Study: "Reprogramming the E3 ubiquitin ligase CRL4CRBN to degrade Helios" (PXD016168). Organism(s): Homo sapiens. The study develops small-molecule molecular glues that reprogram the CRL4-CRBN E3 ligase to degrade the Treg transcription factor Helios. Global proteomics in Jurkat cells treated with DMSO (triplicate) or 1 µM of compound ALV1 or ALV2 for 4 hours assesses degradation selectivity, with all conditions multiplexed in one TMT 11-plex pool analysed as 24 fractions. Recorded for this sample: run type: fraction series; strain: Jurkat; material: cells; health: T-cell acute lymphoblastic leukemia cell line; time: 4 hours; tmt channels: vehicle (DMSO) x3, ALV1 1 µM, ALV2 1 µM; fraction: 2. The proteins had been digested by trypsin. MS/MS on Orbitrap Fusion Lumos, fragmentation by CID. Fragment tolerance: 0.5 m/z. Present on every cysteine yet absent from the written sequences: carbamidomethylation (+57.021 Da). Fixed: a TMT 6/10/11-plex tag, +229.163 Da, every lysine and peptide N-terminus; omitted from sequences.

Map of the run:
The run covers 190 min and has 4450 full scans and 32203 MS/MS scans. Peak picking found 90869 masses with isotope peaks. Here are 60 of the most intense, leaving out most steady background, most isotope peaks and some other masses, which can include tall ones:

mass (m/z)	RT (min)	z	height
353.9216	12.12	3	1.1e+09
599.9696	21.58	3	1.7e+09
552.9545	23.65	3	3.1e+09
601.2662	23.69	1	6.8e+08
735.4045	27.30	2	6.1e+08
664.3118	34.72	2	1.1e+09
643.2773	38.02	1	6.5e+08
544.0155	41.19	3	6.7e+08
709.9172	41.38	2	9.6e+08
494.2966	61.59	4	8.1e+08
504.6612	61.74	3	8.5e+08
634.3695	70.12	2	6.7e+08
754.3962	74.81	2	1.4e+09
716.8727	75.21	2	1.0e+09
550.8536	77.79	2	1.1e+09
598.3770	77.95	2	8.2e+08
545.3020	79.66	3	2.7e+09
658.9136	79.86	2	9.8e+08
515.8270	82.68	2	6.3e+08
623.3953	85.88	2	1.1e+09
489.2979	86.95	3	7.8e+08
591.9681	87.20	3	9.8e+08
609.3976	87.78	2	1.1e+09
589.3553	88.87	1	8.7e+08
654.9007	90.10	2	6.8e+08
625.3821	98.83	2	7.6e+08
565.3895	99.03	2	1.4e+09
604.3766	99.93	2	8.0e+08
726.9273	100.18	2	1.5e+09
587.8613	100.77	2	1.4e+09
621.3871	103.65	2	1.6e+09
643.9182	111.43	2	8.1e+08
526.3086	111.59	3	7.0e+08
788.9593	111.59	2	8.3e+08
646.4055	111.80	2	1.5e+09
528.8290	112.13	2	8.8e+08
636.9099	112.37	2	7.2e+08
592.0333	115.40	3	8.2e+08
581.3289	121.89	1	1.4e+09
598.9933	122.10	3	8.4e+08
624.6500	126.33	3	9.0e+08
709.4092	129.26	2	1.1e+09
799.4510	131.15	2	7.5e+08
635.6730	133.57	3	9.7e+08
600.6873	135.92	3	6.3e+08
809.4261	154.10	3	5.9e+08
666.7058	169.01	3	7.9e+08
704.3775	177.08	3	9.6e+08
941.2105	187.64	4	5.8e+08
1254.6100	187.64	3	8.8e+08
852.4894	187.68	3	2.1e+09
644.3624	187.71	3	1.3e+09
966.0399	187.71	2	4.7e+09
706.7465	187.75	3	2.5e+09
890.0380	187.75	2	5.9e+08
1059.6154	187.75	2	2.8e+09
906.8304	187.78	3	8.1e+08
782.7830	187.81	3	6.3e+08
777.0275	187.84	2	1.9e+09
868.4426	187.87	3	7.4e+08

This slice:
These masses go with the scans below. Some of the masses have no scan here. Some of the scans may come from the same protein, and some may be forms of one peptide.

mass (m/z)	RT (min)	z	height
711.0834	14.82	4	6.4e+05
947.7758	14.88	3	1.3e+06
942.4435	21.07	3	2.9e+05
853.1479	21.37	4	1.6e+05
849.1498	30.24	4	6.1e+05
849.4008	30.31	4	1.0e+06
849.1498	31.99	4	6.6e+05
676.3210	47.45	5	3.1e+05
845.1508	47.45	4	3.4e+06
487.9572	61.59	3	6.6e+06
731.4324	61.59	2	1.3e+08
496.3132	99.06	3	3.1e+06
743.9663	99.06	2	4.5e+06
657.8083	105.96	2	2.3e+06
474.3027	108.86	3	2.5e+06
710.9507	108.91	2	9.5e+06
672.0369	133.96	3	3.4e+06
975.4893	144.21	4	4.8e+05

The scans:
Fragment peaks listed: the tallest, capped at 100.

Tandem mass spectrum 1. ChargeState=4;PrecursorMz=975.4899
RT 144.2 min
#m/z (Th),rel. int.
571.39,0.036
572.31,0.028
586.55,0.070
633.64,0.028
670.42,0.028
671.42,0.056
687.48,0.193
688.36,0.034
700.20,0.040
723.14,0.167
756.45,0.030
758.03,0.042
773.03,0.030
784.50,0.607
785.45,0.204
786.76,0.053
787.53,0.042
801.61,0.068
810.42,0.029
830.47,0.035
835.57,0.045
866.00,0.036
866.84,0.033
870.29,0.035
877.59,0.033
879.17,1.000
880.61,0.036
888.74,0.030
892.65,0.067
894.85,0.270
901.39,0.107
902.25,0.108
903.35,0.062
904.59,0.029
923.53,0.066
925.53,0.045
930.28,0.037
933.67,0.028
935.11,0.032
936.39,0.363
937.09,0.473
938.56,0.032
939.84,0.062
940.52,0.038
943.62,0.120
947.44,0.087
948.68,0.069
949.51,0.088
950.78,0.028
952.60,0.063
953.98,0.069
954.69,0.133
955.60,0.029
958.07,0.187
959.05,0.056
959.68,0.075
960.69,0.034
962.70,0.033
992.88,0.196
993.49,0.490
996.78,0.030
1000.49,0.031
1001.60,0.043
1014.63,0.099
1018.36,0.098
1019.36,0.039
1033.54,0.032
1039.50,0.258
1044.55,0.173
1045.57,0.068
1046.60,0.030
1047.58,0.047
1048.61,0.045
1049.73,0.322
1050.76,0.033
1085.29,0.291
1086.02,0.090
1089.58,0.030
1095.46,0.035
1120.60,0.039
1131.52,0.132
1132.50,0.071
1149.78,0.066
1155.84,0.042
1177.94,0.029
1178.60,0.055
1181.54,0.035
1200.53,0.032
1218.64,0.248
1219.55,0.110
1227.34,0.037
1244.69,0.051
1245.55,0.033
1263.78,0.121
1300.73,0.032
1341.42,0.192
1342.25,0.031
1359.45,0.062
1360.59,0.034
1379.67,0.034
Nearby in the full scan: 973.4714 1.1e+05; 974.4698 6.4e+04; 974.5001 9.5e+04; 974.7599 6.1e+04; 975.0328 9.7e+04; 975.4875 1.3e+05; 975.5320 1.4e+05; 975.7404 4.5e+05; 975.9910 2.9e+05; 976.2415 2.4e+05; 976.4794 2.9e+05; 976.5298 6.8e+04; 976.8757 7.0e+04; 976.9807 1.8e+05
Marked peaks: 687.48: y9(2+) | 723.14: y10(2+) +A | 879.17: y13(2+) +PSQ | 936.39: y14(2+) +D | 993.49: y15(2+) +L | 1049.73: y16(2+) +I | 1085.29: y17(2+) +A | 1341.42: y22(2+) | 894.85: y22(3+) | 1039.50: y26(3+) | 671.42: b5 | 784.50: b6 +L | 1044.55: b8 +PY | 1131.52: b9 +S | 1218.64: b10 +S | 901.39: b16(2+) | 958.07: b17(2+) +I | 1014.63: b18(2+) +L | 1263.78: b23(2+) | 785.45: b6 M+1 | 1045.57: b8 M+1 | 1132.50: b9 M+1 | 1219.55: b10 M+1
Match: TGPEGLPYSSPDNGEAILDPSQAPRPFNEPCK
Chance of being right: 99%
Other possibilities: none in contention
From: Zinc finger protein 746 (ZNF746, Q6NUN9)

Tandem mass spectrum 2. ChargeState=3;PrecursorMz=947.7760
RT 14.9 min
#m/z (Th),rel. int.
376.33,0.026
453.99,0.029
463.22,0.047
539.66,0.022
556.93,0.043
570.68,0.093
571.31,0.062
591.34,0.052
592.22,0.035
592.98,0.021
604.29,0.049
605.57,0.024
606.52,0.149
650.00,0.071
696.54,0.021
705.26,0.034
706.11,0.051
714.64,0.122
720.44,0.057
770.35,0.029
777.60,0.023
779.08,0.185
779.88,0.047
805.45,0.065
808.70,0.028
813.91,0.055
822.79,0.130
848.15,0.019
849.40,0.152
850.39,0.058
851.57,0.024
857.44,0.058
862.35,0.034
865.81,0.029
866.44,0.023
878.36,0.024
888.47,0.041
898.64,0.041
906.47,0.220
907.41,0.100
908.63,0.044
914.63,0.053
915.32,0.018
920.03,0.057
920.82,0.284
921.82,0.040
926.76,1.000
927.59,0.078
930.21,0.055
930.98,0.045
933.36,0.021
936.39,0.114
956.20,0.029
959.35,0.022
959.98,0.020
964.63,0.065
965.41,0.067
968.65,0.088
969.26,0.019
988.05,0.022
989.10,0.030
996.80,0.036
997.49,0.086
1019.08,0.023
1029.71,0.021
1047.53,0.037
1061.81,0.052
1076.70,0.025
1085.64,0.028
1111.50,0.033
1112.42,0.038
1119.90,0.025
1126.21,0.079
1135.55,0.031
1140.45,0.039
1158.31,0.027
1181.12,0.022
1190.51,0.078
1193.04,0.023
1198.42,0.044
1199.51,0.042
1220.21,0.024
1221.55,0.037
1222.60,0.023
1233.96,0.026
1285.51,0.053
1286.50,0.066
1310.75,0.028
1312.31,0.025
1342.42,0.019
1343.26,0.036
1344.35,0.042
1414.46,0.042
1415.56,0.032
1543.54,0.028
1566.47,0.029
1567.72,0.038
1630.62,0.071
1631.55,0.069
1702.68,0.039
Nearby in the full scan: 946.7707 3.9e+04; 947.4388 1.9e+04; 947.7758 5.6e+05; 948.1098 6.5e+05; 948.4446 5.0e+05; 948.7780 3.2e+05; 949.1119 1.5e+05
Marked peaks: 591.34: y3 +QSK | 720.44: y4 +E | 849.40: y5 +E | 1111.50: y7 +M[Oxidation]D | 1198.42: y8 +S | 1285.51: y9 +S | 1543.54: y11 +EE | 1630.62: y12 +S | 920.03: y14(2+) +HA | 968.65: y15(2+) +P | 1019.08: y16(2+) +T | 604.29: b4 | 805.45: b6 +SN | 906.47: b7 +T | 1140.45: b9 +PH | 570.68: b9(2+) | 606.52: b10(2+) +A | 650.00: b11(2+) +S | 714.64: b12(2+) +E | 779.08: b13(2+) +E | 822.79: b14(2+) +S | 888.47: b7-H2O | 850.39: y5 M+1 | 907.41: b7 M+1 | 1631.55: y12 M+1
Match: SSSLSNTPHASEESSM[Oxidation]DEEQSK
Chance of being right: 99%
Other possibilities: none in contention
From: Protein phosphatase Slingshot homolog 2 (SSH2, Q76I76)

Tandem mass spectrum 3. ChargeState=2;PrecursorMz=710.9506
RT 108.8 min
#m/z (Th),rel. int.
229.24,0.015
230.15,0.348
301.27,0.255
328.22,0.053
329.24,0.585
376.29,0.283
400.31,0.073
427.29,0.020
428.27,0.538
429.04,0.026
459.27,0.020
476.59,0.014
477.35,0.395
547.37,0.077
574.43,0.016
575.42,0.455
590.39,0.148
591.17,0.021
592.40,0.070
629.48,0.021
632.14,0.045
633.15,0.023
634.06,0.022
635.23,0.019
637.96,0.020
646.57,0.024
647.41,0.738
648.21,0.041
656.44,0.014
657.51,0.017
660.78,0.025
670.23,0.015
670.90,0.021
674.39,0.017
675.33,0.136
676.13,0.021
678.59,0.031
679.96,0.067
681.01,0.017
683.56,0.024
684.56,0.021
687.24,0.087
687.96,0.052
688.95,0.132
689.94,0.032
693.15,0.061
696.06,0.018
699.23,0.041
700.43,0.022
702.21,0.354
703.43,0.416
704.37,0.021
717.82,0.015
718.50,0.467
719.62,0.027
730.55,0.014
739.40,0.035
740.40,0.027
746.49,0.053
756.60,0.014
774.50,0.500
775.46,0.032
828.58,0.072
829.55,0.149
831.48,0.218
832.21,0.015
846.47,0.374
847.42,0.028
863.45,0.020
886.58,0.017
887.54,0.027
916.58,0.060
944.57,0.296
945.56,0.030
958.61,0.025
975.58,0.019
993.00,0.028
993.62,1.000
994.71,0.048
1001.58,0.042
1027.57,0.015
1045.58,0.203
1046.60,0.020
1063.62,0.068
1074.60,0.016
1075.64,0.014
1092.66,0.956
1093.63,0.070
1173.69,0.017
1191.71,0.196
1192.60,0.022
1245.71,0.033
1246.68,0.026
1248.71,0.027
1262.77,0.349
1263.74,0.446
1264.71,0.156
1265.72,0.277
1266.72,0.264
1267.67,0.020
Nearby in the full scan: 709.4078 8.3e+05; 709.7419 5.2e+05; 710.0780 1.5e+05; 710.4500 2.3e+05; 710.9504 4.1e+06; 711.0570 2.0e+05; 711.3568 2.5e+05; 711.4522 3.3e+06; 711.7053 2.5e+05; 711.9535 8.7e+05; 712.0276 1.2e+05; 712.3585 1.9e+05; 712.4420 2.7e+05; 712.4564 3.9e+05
Marked peaks: 376.29: y1 +K | 477.35: y2 +T | 590.39: y3 +L | 647.41: y4 +G | 718.50: y5 +A | 846.47: y6 +Q | 993.62: y7 +F | 1092.66: y8 +V | 329.24: b1 +V | 428.27: b2 +V | 575.42: b3 +F | 703.43: b4 +Q | 774.50: b5 +A | 831.48: b6 +G | 944.57: b7 +L | 1045.58: b8 +T | 459.27: y2-H2O | 629.48: y4-H2O | 828.58: y6-H2O | 829.55: y6-NH3 | 975.58: y7-H2O | 1027.57: b8-H2O | 301.27: a1 | 400.31: a2 | 547.37: a3 | 746.49: a5 | 916.58: a7 | 702.21: parent-H2O(2+) | 648.21: y4 M+1 | 704.37: b4 M+1 | 719.62: y5 M+1 | 775.46: b5 M+1 | 847.42: y6 M+1 | 945.56: b7 M+1 | 994.71: y7 M+1 | 1046.60: b8 M+1 | 1093.63: y8 M+1
Match: VVFQAGLTK
Chance of being right: 99%
Other possibilities: none in contention
From: Protein phosphatase Slingshot homolog 2 (SSH2, Q76I76)

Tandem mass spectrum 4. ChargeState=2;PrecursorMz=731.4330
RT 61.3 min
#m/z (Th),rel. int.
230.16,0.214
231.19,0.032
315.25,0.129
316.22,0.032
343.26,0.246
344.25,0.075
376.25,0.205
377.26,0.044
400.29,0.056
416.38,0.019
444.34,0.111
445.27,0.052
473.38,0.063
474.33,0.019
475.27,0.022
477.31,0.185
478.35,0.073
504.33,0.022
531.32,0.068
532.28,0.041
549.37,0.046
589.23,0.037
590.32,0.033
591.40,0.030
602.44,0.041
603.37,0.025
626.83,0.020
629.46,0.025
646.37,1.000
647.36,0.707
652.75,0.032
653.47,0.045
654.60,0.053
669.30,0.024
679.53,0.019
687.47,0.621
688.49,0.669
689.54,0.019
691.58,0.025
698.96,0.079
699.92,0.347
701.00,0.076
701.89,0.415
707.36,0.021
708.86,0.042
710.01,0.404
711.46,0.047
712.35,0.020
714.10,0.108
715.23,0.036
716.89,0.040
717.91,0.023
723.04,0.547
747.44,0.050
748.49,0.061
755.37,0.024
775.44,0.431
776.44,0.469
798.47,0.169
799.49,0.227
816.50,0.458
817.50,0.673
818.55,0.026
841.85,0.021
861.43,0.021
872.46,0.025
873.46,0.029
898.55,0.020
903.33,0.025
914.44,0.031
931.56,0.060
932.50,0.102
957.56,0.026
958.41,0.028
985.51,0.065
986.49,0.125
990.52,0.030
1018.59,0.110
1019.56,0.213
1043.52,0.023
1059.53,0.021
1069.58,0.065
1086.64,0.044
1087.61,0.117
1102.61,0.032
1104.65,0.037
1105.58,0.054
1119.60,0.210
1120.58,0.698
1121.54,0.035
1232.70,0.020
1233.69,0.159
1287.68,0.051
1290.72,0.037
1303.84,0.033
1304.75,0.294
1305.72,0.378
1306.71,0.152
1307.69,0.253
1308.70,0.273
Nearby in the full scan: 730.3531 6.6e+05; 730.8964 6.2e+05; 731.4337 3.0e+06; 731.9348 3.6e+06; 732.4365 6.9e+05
Marked peaks: 376.25: y1 +K | 477.31: y2 +T | 687.47: y4 +PL | 816.50: y5 +E | 931.56: y6 +D | 1018.59: y7 +S | 1119.60: y8 +T | 343.26: b1 +I | 444.34: b2 +T | 531.32: b3 +S | 646.37: b4 +D | 775.44: b5 +E | 872.46: b6 +P | 985.51: b7 +L | 1086.64: b8 +T | 798.47: y5-H2O | 799.49: y5-NH3 | 1102.61: y8-NH3 | 315.25: a1 | 416.38: a2 | 747.44: a5 | 957.56: a7 | 377.26: y1 M+1 | 478.35: y2 M+1
Match: ITSDEPLTK
Chance of being right: 99%
Other possibilities: none in contention
From: Ataxin-10 (ATXN10, Q9UBB4)

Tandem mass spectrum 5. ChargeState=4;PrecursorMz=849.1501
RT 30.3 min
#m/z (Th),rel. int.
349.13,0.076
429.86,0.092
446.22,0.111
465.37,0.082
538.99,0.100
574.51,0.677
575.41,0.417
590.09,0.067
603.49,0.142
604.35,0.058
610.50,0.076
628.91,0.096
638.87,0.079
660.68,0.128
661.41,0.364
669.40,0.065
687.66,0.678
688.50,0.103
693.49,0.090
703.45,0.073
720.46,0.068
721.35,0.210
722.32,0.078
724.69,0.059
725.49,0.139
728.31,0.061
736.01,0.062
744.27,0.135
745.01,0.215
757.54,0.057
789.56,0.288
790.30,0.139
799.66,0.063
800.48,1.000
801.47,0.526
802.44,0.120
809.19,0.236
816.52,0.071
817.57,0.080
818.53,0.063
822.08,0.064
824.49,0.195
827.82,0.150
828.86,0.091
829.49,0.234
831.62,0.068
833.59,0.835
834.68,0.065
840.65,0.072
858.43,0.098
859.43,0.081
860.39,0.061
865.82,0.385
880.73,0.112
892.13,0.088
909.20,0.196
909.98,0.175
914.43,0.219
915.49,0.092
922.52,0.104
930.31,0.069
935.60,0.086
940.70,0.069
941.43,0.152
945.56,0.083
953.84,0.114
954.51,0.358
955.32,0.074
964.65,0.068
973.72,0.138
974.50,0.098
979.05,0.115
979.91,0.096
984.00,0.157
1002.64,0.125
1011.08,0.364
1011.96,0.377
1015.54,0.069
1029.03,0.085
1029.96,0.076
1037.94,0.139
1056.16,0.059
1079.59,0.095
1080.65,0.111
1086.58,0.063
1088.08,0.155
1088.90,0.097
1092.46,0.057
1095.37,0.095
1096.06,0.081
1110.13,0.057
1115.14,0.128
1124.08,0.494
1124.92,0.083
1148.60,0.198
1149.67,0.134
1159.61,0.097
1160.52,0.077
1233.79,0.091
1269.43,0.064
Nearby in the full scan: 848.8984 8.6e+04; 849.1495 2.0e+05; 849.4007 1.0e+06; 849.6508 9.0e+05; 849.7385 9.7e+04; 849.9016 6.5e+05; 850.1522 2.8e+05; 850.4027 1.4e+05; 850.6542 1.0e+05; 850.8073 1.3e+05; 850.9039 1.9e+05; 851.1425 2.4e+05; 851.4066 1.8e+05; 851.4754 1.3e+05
Marked peaks: 574.51: y3 +PTK | 703.45: y4 +E | 800.48: y5 +P | 914.43: y6 +N | 1148.60: y8 +PH | 610.50: y9(2+) +A | 638.87: y10(2+) +G | 687.66: y11(2+) +P | 809.19: y13(2+) +EN | 909.20: y15(2+) +SL | 973.72: y16(2+) +E | 1095.37: y18(2+) +DQ | 1159.61: y19(2+) +E | 446.22: b2 +TD | 721.35: b5 +SGM | 858.43: b6 +H | 429.86: b6(2+) | 465.37: b7(2+) +A | 538.99: b8(2+) +M[Oxidation] | 603.49: b9(2+) +E | 789.56: b12(2+) +DQE | 953.84: b15(2+) +SLE | 1011.08: b16(2+) +N | 1088.08: b18(2+) +PG | 865.82: y14(2+) or b22(3+) | 722.32: b5 M+1 | 801.47: y5 M+1 | 915.49: y6 M+1 | 1149.67: y8 M+1
Match: TDSGMHAM[Oxidation]EDQESLENPGAPHNPEPTK
Chance of being right: 98%
Other possibilities: none in contention
From: Protein phosphatase Slingshot homolog 2 (SSH2, Q76I76)

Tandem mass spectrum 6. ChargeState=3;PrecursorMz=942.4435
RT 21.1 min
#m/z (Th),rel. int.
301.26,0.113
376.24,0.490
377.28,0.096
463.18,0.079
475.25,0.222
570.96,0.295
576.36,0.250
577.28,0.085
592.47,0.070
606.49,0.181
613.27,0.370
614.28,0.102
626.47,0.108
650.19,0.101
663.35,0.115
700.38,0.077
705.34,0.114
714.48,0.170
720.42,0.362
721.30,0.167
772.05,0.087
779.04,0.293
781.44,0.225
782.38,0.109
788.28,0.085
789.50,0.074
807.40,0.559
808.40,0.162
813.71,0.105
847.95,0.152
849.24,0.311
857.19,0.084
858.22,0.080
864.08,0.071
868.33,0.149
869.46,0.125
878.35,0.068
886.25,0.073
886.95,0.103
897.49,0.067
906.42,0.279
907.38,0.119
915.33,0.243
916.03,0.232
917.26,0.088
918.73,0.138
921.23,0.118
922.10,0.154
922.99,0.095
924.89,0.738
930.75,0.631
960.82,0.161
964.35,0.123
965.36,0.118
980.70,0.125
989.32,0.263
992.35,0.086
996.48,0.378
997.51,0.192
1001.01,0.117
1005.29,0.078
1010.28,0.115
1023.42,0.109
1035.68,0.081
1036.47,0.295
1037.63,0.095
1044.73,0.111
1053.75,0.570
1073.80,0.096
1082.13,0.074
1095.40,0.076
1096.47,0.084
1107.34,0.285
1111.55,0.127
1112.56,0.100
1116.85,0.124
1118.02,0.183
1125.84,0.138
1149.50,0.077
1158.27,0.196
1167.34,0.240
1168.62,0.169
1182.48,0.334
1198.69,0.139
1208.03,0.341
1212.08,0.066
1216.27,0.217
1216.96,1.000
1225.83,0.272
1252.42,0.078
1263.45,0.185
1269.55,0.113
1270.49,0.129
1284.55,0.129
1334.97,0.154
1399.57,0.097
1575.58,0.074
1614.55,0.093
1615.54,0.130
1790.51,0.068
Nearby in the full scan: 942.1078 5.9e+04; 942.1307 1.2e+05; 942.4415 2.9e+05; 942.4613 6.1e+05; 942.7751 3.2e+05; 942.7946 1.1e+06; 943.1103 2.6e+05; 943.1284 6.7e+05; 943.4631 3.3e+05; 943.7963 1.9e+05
Against scan 2, this peptide measures about 16.00 Da lighter. The peaks in common include scan 2's b7, b9(2+), b10(2+), b12(2+), y4 and y5. Moved by the same mass: scan 2's y7 to 1095.40, y8 to 1182.48, y9 to 1269.55, y12 to 1614.55.
Marked peaks: 376.24: y1 +K | 720.42: y4 +EQS | 849.24: y5 +E | 964.35: y6 +D | 1095.40: y7 +M | 1182.48: y8 +S | 1269.55: y9 +S | 1614.55: y12 +SEE | 1111.55: y18(2+) | 906.42: b7 | 570.96: b9(2+) +PH | 606.49: b10(2+) +A | 714.48: b12(2+) +SE | 1053.75: b18(2+) | 1118.02: b19(2+) +E | 1225.83: b21(2+) +QS | 1252.42: y9-NH3 | 705.34: b12-H2O(2+) | 663.35: a5 | 878.35: a7 | 779.04: b13(2+) or y19(3+) | 1216.96: b21-H2O(2+) or b21-NH3(2+) | 377.28: y1 M+1 | 721.30: y4 M+1 | 907.38: b7 M+1
Match: SSSLSNTPHASEESSMDEEQSK
Chance of being right: 99%
Other possibilities: none in contention
From: Protein phosphatase Slingshot homolog 2 (SSH2, Q76I76)

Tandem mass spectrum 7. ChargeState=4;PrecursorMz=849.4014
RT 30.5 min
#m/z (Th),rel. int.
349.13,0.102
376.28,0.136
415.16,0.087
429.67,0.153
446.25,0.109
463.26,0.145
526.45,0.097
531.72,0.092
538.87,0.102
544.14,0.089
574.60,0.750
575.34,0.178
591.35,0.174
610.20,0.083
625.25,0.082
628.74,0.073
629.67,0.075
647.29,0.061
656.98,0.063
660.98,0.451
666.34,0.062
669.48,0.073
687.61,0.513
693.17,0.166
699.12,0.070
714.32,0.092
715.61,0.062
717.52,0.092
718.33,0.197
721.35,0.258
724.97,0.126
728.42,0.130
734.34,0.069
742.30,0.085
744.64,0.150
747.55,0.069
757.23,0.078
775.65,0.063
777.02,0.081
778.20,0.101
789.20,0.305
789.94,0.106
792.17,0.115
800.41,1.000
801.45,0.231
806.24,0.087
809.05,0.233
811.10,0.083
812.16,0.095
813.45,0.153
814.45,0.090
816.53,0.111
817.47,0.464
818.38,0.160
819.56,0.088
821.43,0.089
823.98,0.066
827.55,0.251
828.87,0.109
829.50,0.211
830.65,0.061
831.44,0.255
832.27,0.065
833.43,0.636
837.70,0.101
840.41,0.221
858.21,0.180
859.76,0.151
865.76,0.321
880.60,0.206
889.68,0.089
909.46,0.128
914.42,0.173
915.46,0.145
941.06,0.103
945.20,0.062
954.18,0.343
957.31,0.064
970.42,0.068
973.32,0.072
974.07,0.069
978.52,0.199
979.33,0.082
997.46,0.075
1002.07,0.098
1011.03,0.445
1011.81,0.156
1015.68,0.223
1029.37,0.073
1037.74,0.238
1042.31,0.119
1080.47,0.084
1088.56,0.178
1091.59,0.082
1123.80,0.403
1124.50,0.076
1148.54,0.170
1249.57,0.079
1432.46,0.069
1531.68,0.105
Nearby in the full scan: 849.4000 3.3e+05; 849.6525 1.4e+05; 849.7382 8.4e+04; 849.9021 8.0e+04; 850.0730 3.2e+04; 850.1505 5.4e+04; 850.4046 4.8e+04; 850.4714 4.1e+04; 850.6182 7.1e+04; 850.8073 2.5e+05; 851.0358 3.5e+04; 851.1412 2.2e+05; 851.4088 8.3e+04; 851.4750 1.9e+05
Marked peaks: 376.28: y1 +K | 574.60: y3 +PT | 800.41: y5 +PE | 914.42: y6 +N | 526.45: y7(2+) +H | 1148.54: y8 +P | 687.61: y11(2+) +PGA | 744.64: y12(2+) +N | 809.05: y13(2+) +E | 865.76: y14(2+) +L | 909.46: y15(2+) +S | 1037.74: y17(2+) +QE | 446.25: b2 +TD | 721.35: b5 +SGM | 858.21: b6 +H | 429.67: b6(2+) | 538.87: b8(2+) +AM[Oxidation] | 660.98: b10(2+) +ED | 724.97: b11(2+) +Q | 789.20: b12(2+) +E | 889.68: b14(2+) +SL | 954.18: b15(2+) +E | 1011.03: b16(2+) +N | 1123.80: b19(2+) +PGA | 827.55: b21(3+) +PH | 823.98: b13-H2O(2+) | 1002.07: b16-H2O(2+) | 801.45: y5 M+1
Match: TDSGMHAM[Oxidation]EDQESLENPGAPHNPEPTK via the M+1 peak
Chance of being right: 95%
Other possibilities: none in contention
From: Protein phosphatase Slingshot homolog 2 (SSH2, Q76I76)

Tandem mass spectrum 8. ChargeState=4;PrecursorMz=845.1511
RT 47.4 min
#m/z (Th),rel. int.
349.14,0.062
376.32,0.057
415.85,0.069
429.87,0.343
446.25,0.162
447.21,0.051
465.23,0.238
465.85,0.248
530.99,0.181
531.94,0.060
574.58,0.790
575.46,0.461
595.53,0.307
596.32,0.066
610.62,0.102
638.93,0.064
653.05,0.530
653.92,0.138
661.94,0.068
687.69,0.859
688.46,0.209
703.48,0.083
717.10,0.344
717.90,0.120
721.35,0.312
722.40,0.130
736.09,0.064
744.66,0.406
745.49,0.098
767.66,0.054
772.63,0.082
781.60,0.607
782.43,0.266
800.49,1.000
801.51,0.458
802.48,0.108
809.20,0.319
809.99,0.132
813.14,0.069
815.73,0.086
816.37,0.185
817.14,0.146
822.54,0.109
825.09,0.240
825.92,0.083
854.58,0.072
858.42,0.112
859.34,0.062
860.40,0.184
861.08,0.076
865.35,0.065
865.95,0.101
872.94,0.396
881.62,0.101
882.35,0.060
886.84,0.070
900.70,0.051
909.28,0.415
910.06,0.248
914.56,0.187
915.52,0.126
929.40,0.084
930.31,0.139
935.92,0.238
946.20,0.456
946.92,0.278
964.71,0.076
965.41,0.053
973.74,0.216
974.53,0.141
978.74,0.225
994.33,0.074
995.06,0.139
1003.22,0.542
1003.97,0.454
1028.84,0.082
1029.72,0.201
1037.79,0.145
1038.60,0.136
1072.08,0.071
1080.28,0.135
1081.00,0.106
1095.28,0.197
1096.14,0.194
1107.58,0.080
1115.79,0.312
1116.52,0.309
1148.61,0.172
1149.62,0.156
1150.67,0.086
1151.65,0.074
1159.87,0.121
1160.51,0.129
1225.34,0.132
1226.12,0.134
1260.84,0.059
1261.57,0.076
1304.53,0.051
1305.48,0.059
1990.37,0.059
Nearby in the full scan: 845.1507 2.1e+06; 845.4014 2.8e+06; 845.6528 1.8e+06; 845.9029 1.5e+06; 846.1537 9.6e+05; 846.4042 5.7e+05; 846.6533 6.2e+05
Relative to scan 5, the neutral mass is about 16.00 Da lighter. The peaks in common include scan 5's y9(2+), y10(2+), y11(2+), y13(2+), y15(2+), y16(2+), y18(2+) and y19(2+). Shifted by that mass, divided by the ion's charge: that scan's b8(2+) to 530.99, b9(2+) to 595.53, b12(2+) to 781.60, b15(2+) to 946.20, b16(2+) to 1003.22.
Marked peaks: 376.32: y1 +K | 574.58: y3 +PT | 703.48: y4 +E | 800.49: y5 +P | 914.56: y6 +N | 1148.61: y8 +PH | 610.62: y9(2+) +A | 638.93: y10(2+) +G | 687.69: y11(2+) +P | 744.66: y12(2+) +N | 809.20: y13(2+) +E | 865.95: y14(2+) +L | 909.28: y15(2+) +S | 973.74: y16(2+) +E | 1037.79: y17(2+) +Q | 1095.28: y18(2+) +D | 1159.87: y19(2+) +E | 1225.34: y20(2+) +M | 1260.84: y21(2+) +A | 930.31: y23(3+) +MH | 446.25: b2 +TD | 721.35: b5 +SGM | 858.42: b6 +H | 429.87: b6(2+) | 929.40: b7 +A | 465.23: b7(2+) | 530.99: b8(2+) +M | 595.53: b9(2+) +E | 1304.53: b10 +D | 653.05: b10(2+) | 717.10: b11(2+) +Q | 781.60: b12(2+) +E | 825.09: b13(2+) +S | 881.62: b14(2+) +L | 946.20: b15(2+) +E | 1003.22: b16(2+) +N | 1080.28: b18(2+) +PG | 1115.79: b19(2+) +A | 860.40: b22(3+) +PHN | 964.71: y16-H2O(2+) | 447.21: b2 M+1 | 722.40: b5 M+1 | 801.51: y5 M+1 | 859.34: b6 M+1 | 915.52: y6 M+1 | 1149.62: y8 M+1
Match: TDSGMHAMEDQESLENPGAPHNPEPTK
Chance of being right: 99%
Other possibilities: none in contention
From: Protein phosphatase Slingshot homolog 2 (SSH2, Q76I76)

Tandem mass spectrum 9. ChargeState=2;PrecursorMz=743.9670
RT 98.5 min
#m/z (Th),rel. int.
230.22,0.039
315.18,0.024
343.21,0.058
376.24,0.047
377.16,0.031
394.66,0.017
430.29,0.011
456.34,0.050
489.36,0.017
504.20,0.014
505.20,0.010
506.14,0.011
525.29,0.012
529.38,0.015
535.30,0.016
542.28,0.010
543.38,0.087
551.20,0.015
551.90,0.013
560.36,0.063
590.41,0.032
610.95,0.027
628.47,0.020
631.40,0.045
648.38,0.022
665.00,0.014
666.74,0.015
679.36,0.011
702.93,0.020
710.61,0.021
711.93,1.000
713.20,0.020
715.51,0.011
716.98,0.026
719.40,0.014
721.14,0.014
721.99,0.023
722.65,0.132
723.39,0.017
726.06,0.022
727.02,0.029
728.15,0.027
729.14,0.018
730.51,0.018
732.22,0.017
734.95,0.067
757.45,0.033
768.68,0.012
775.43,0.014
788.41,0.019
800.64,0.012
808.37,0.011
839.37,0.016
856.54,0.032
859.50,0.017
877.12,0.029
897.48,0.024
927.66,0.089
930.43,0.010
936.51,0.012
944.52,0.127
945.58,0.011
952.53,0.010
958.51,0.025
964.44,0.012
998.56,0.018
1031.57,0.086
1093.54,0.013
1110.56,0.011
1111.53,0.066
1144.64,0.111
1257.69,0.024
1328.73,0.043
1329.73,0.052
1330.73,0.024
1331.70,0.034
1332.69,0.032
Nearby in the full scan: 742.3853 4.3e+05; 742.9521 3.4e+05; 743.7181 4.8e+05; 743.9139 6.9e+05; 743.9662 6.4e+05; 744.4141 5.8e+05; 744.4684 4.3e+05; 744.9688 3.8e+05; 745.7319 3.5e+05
Marked peaks: 376.24: y1 +K | 560.36: y3 +PS | 631.40: y4 +A | 958.51: y7 +VEV | 1144.64: y9 +SV | 343.21: b1 +L | 757.45: b5 | 856.54: b6 +V | 927.66: b7 +A | 1111.53: b9 +PS | 543.38: y3-NH3 | 315.18: a1 | 734.95: parent-H2O(2+)
Match: LSVVEVAPSK
Chance of being right: 99%
Other possibilities: none in contention
From: Protein phosphatase Slingshot homolog 2 (SSH2, Q76I76)

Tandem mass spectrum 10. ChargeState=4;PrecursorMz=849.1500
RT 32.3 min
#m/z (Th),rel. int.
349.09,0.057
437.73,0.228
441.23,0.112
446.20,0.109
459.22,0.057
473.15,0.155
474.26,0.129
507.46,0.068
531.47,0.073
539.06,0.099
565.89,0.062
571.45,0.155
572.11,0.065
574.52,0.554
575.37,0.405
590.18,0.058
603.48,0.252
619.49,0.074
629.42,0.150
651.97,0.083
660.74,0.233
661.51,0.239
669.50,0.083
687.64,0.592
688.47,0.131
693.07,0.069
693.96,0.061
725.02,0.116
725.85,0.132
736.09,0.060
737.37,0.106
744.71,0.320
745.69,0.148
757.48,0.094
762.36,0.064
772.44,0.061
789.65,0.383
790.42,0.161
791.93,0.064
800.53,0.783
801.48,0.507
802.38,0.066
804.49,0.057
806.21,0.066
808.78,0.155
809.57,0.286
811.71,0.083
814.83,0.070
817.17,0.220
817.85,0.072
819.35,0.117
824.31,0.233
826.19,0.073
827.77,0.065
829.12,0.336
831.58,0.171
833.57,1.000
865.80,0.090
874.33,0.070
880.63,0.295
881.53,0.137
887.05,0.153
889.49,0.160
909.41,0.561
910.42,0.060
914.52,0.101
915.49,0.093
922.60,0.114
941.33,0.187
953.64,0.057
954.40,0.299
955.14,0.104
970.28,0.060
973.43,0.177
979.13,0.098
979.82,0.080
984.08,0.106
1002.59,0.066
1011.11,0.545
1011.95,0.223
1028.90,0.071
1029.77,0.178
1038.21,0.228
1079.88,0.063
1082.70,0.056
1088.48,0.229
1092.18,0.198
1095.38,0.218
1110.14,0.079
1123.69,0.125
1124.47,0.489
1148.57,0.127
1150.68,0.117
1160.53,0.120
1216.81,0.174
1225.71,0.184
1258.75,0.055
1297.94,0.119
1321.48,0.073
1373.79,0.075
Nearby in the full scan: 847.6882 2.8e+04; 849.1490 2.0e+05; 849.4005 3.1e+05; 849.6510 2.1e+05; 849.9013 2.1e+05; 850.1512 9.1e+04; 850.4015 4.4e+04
Same precursor as scan 5, but 2 min later. A modification may sit on another residue here, which would move the fragments between the two sites. The peaks in common include scan 5's y3, y5, y6, y8, y11(2+), y13(2+), y15(2+) and y18(2+).
Marked peaks: 574.52: y3 +PTK | 800.53: y5 +PE | 914.52: y6 +N | 1148.57: y8 +PH | 1373.79: y11 +PGA | 687.64: y11(2+) | 744.71: y12(2+) +N | 808.78: y13(2+) +E | 909.41: y15(2+) +SL | 1095.38: y18(2+) +DQE | 446.20: b2 +TD | 590.18: b4 +SG | 737.37: b5 +M[Oxidation] | 874.33: b6 +H | 437.73: b6(2+) | 473.15: b7(2+) +A | 539.06: b8(2+) +M | 603.48: b9(2+) +E | 660.74: b10(2+) +D | 725.02: b11(2+) +Q | 789.65: b12(2+) +E | 889.49: b14(2+) +SL | 1011.11: b16(2+) +EN | 1123.69: b19(2+) +PGA | 1297.94: b22(2+) +PHN | 459.22: y2-H2O | 1258.75: y10-H2O | 865.80: y14(2+) or b22(3+) | 954.40: b15(2+) or y24(3+) | 973.43: y16(2+) or b25(3+) | 801.48: y5 M+1
Match: TDSGM[Oxidation]HAMEDQESLENPGAPHNPEPTK
Chance of being right: 99%
Other possibilities: none in contention
From: Protein phosphatase Slingshot homolog 2 (SSH2, Q76I76)

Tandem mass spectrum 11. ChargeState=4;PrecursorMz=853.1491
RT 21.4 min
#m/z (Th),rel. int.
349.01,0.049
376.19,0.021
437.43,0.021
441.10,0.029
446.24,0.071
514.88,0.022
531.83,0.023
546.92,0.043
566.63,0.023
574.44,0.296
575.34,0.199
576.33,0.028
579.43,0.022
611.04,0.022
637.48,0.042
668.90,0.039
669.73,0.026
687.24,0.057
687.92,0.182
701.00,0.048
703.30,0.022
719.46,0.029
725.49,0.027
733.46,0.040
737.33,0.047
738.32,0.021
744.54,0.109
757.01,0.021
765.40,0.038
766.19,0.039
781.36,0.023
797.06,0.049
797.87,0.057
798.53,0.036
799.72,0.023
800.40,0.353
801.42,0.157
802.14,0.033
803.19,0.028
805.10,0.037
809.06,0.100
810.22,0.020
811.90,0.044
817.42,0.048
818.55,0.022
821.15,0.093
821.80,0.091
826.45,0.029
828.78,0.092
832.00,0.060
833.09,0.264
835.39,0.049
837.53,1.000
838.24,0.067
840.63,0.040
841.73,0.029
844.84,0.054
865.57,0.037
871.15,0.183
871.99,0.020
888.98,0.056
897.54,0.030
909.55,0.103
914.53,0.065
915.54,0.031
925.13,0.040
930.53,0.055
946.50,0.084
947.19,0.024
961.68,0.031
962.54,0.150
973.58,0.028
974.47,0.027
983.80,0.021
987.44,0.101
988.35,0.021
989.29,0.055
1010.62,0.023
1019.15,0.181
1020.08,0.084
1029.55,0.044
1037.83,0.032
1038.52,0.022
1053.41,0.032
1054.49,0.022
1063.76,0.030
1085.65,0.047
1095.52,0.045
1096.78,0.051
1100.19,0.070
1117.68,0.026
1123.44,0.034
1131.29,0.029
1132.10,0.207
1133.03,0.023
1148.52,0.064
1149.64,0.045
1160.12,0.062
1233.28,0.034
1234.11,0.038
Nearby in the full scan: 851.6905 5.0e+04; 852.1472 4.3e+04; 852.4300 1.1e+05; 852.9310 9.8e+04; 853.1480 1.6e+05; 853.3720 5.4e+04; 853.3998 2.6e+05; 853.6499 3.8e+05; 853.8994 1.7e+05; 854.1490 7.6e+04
Compared with scan 5, this peptide measures about 16.00 Da heavier. Shared peaks include scan 5's b2, y3, y5, y6 and y13(2+). Shifted by that mass, divided by the ion's charge: scan 5's b5 to 737.33, b16(2+) to 1019.15.
Marked peaks: 376.19: y1 +K | 574.44: y3 +PT | 800.40: y5 +PE | 914.53: y6 +N | 744.54: y12(2+) | 809.06: y13(2+) +E | 446.24: b2 +TD | 737.33: b5 +SGM[Oxidation] | 1019.15: b16(2+) | 871.15: b22(3+) | 946.50: b24(3+) +PE | 738.32: b5 M+1 | 801.42: y5 M+1 | 915.54: y6 M+1
Match: TDSGM[Oxidation]HAM[Oxidation]EDQESLENPGAPHNPEPTK
Chance of being right: 99%
Other possibilities: none in contention
From: Protein phosphatase Slingshot homolog 2 (SSH2, Q76I76)

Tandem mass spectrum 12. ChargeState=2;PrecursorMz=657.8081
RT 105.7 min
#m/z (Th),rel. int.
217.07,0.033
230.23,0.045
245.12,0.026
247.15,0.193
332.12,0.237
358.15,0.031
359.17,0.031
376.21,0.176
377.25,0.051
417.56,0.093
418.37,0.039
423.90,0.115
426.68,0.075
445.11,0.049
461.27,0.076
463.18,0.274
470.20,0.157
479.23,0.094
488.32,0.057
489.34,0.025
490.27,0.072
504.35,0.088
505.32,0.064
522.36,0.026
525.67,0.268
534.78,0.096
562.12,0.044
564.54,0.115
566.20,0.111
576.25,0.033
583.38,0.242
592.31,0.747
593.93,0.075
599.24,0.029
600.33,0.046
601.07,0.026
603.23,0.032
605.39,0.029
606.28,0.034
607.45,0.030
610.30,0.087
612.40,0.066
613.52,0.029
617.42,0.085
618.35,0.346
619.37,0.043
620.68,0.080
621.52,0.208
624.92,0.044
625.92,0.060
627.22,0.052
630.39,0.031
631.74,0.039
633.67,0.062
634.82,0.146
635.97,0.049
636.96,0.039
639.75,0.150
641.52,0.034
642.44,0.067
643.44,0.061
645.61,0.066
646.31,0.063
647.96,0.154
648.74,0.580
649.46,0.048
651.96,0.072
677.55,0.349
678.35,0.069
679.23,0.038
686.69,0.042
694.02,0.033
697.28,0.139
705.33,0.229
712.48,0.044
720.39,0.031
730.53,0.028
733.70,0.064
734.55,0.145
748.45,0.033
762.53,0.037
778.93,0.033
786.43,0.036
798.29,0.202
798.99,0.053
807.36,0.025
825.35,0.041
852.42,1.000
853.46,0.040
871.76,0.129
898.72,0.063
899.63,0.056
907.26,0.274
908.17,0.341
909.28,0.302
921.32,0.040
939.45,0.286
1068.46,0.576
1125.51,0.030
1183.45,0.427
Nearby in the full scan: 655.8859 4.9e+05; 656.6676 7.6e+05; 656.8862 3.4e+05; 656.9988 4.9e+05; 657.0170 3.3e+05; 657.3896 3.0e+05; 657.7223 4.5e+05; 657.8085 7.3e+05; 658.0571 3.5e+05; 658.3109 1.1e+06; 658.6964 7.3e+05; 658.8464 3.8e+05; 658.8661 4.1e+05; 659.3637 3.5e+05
Marked peaks: 247.15: y2 +DI | 376.21: y3 +E | 463.18: y4 +S | 610.30: y5 +F | 697.28: y6 +S | 825.35: y7 +Q | 490.27: b2 +EM | 618.35: b3 +Q | 705.33: b4 +S | 852.42: b5 +F | 939.45: b6 +S | 1068.46: b7 +E | 1183.45: b8 +D | 358.15: y3-H2O | 445.11: y4-H2O | 807.36: y7-H2O | 600.33: b3-H2O | 648.74: parent-H2O(2+) | 377.25: y3 M+1 | 619.37: b3 M+1 | 853.46: b5 M+1
Match: EMQSFSEDI
Chance of being right: 99%
Other possibilities: none in contention
From: F-box only protein 33 (FBXO33, Q7Z6M2)

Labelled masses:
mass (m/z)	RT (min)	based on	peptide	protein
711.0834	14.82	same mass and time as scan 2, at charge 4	SSSLSNTPHASEESSM[Oxidation]DEEQSK	SSH2
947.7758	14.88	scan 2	SSSLSNTPHASEESSM[Oxidation]DEEQSK	SSH2
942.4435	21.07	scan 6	SSSLSNTPHASEESSMDEEQSK	SSH2
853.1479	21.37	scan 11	TDSGM[Oxidation]HAM[Oxidation]EDQESLENPGAPHNPEPTK	SSH2
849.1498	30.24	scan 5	TDSGMHAM[Oxidation]EDQESLENPGAPHNPEPTK	SSH2
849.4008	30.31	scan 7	TDSGMHAM[Oxidation]EDQESLENPGAPHNPEPTK via the M+1 peak	SSH2
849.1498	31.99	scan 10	TDSGM[Oxidation]HAMEDQESLENPGAPHNPEPTK	SSH2
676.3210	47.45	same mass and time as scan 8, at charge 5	TDSGMHAMEDQESLENPGAPHNPEPTK	SSH2
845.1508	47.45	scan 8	TDSGMHAMEDQESLENPGAPHNPEPTK	SSH2
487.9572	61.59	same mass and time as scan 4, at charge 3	ITSDEPLTK	ATXN10
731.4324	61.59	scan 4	ITSDEPLTK	ATXN10
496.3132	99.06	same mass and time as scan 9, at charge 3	LSVVEVAPSK	SSH2
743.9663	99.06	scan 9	LSVVEVAPSK	SSH2
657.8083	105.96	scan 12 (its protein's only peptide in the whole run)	EMQSFSEDI	FBXO33 (rests on one peptide)
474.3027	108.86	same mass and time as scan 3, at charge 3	VVFQAGLTK	SSH2
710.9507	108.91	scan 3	VVFQAGLTK	SSH2
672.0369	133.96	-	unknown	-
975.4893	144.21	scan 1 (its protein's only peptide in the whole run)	TGPEGLPYSSPDNGEAILDPSQAPRPFNEPCK	ZNF746 (rests on one peptide)

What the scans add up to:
- Scans 2, 3, 5, 6, 7, 8, 9, 10 and 11: 4 peptides of Protein phosphatase Slingshot homolog 2 (SSH2, Q76I76). These scans cover residues 689-698, 706-727, 1242-1250 and 1295-1321 of its 1423 residues.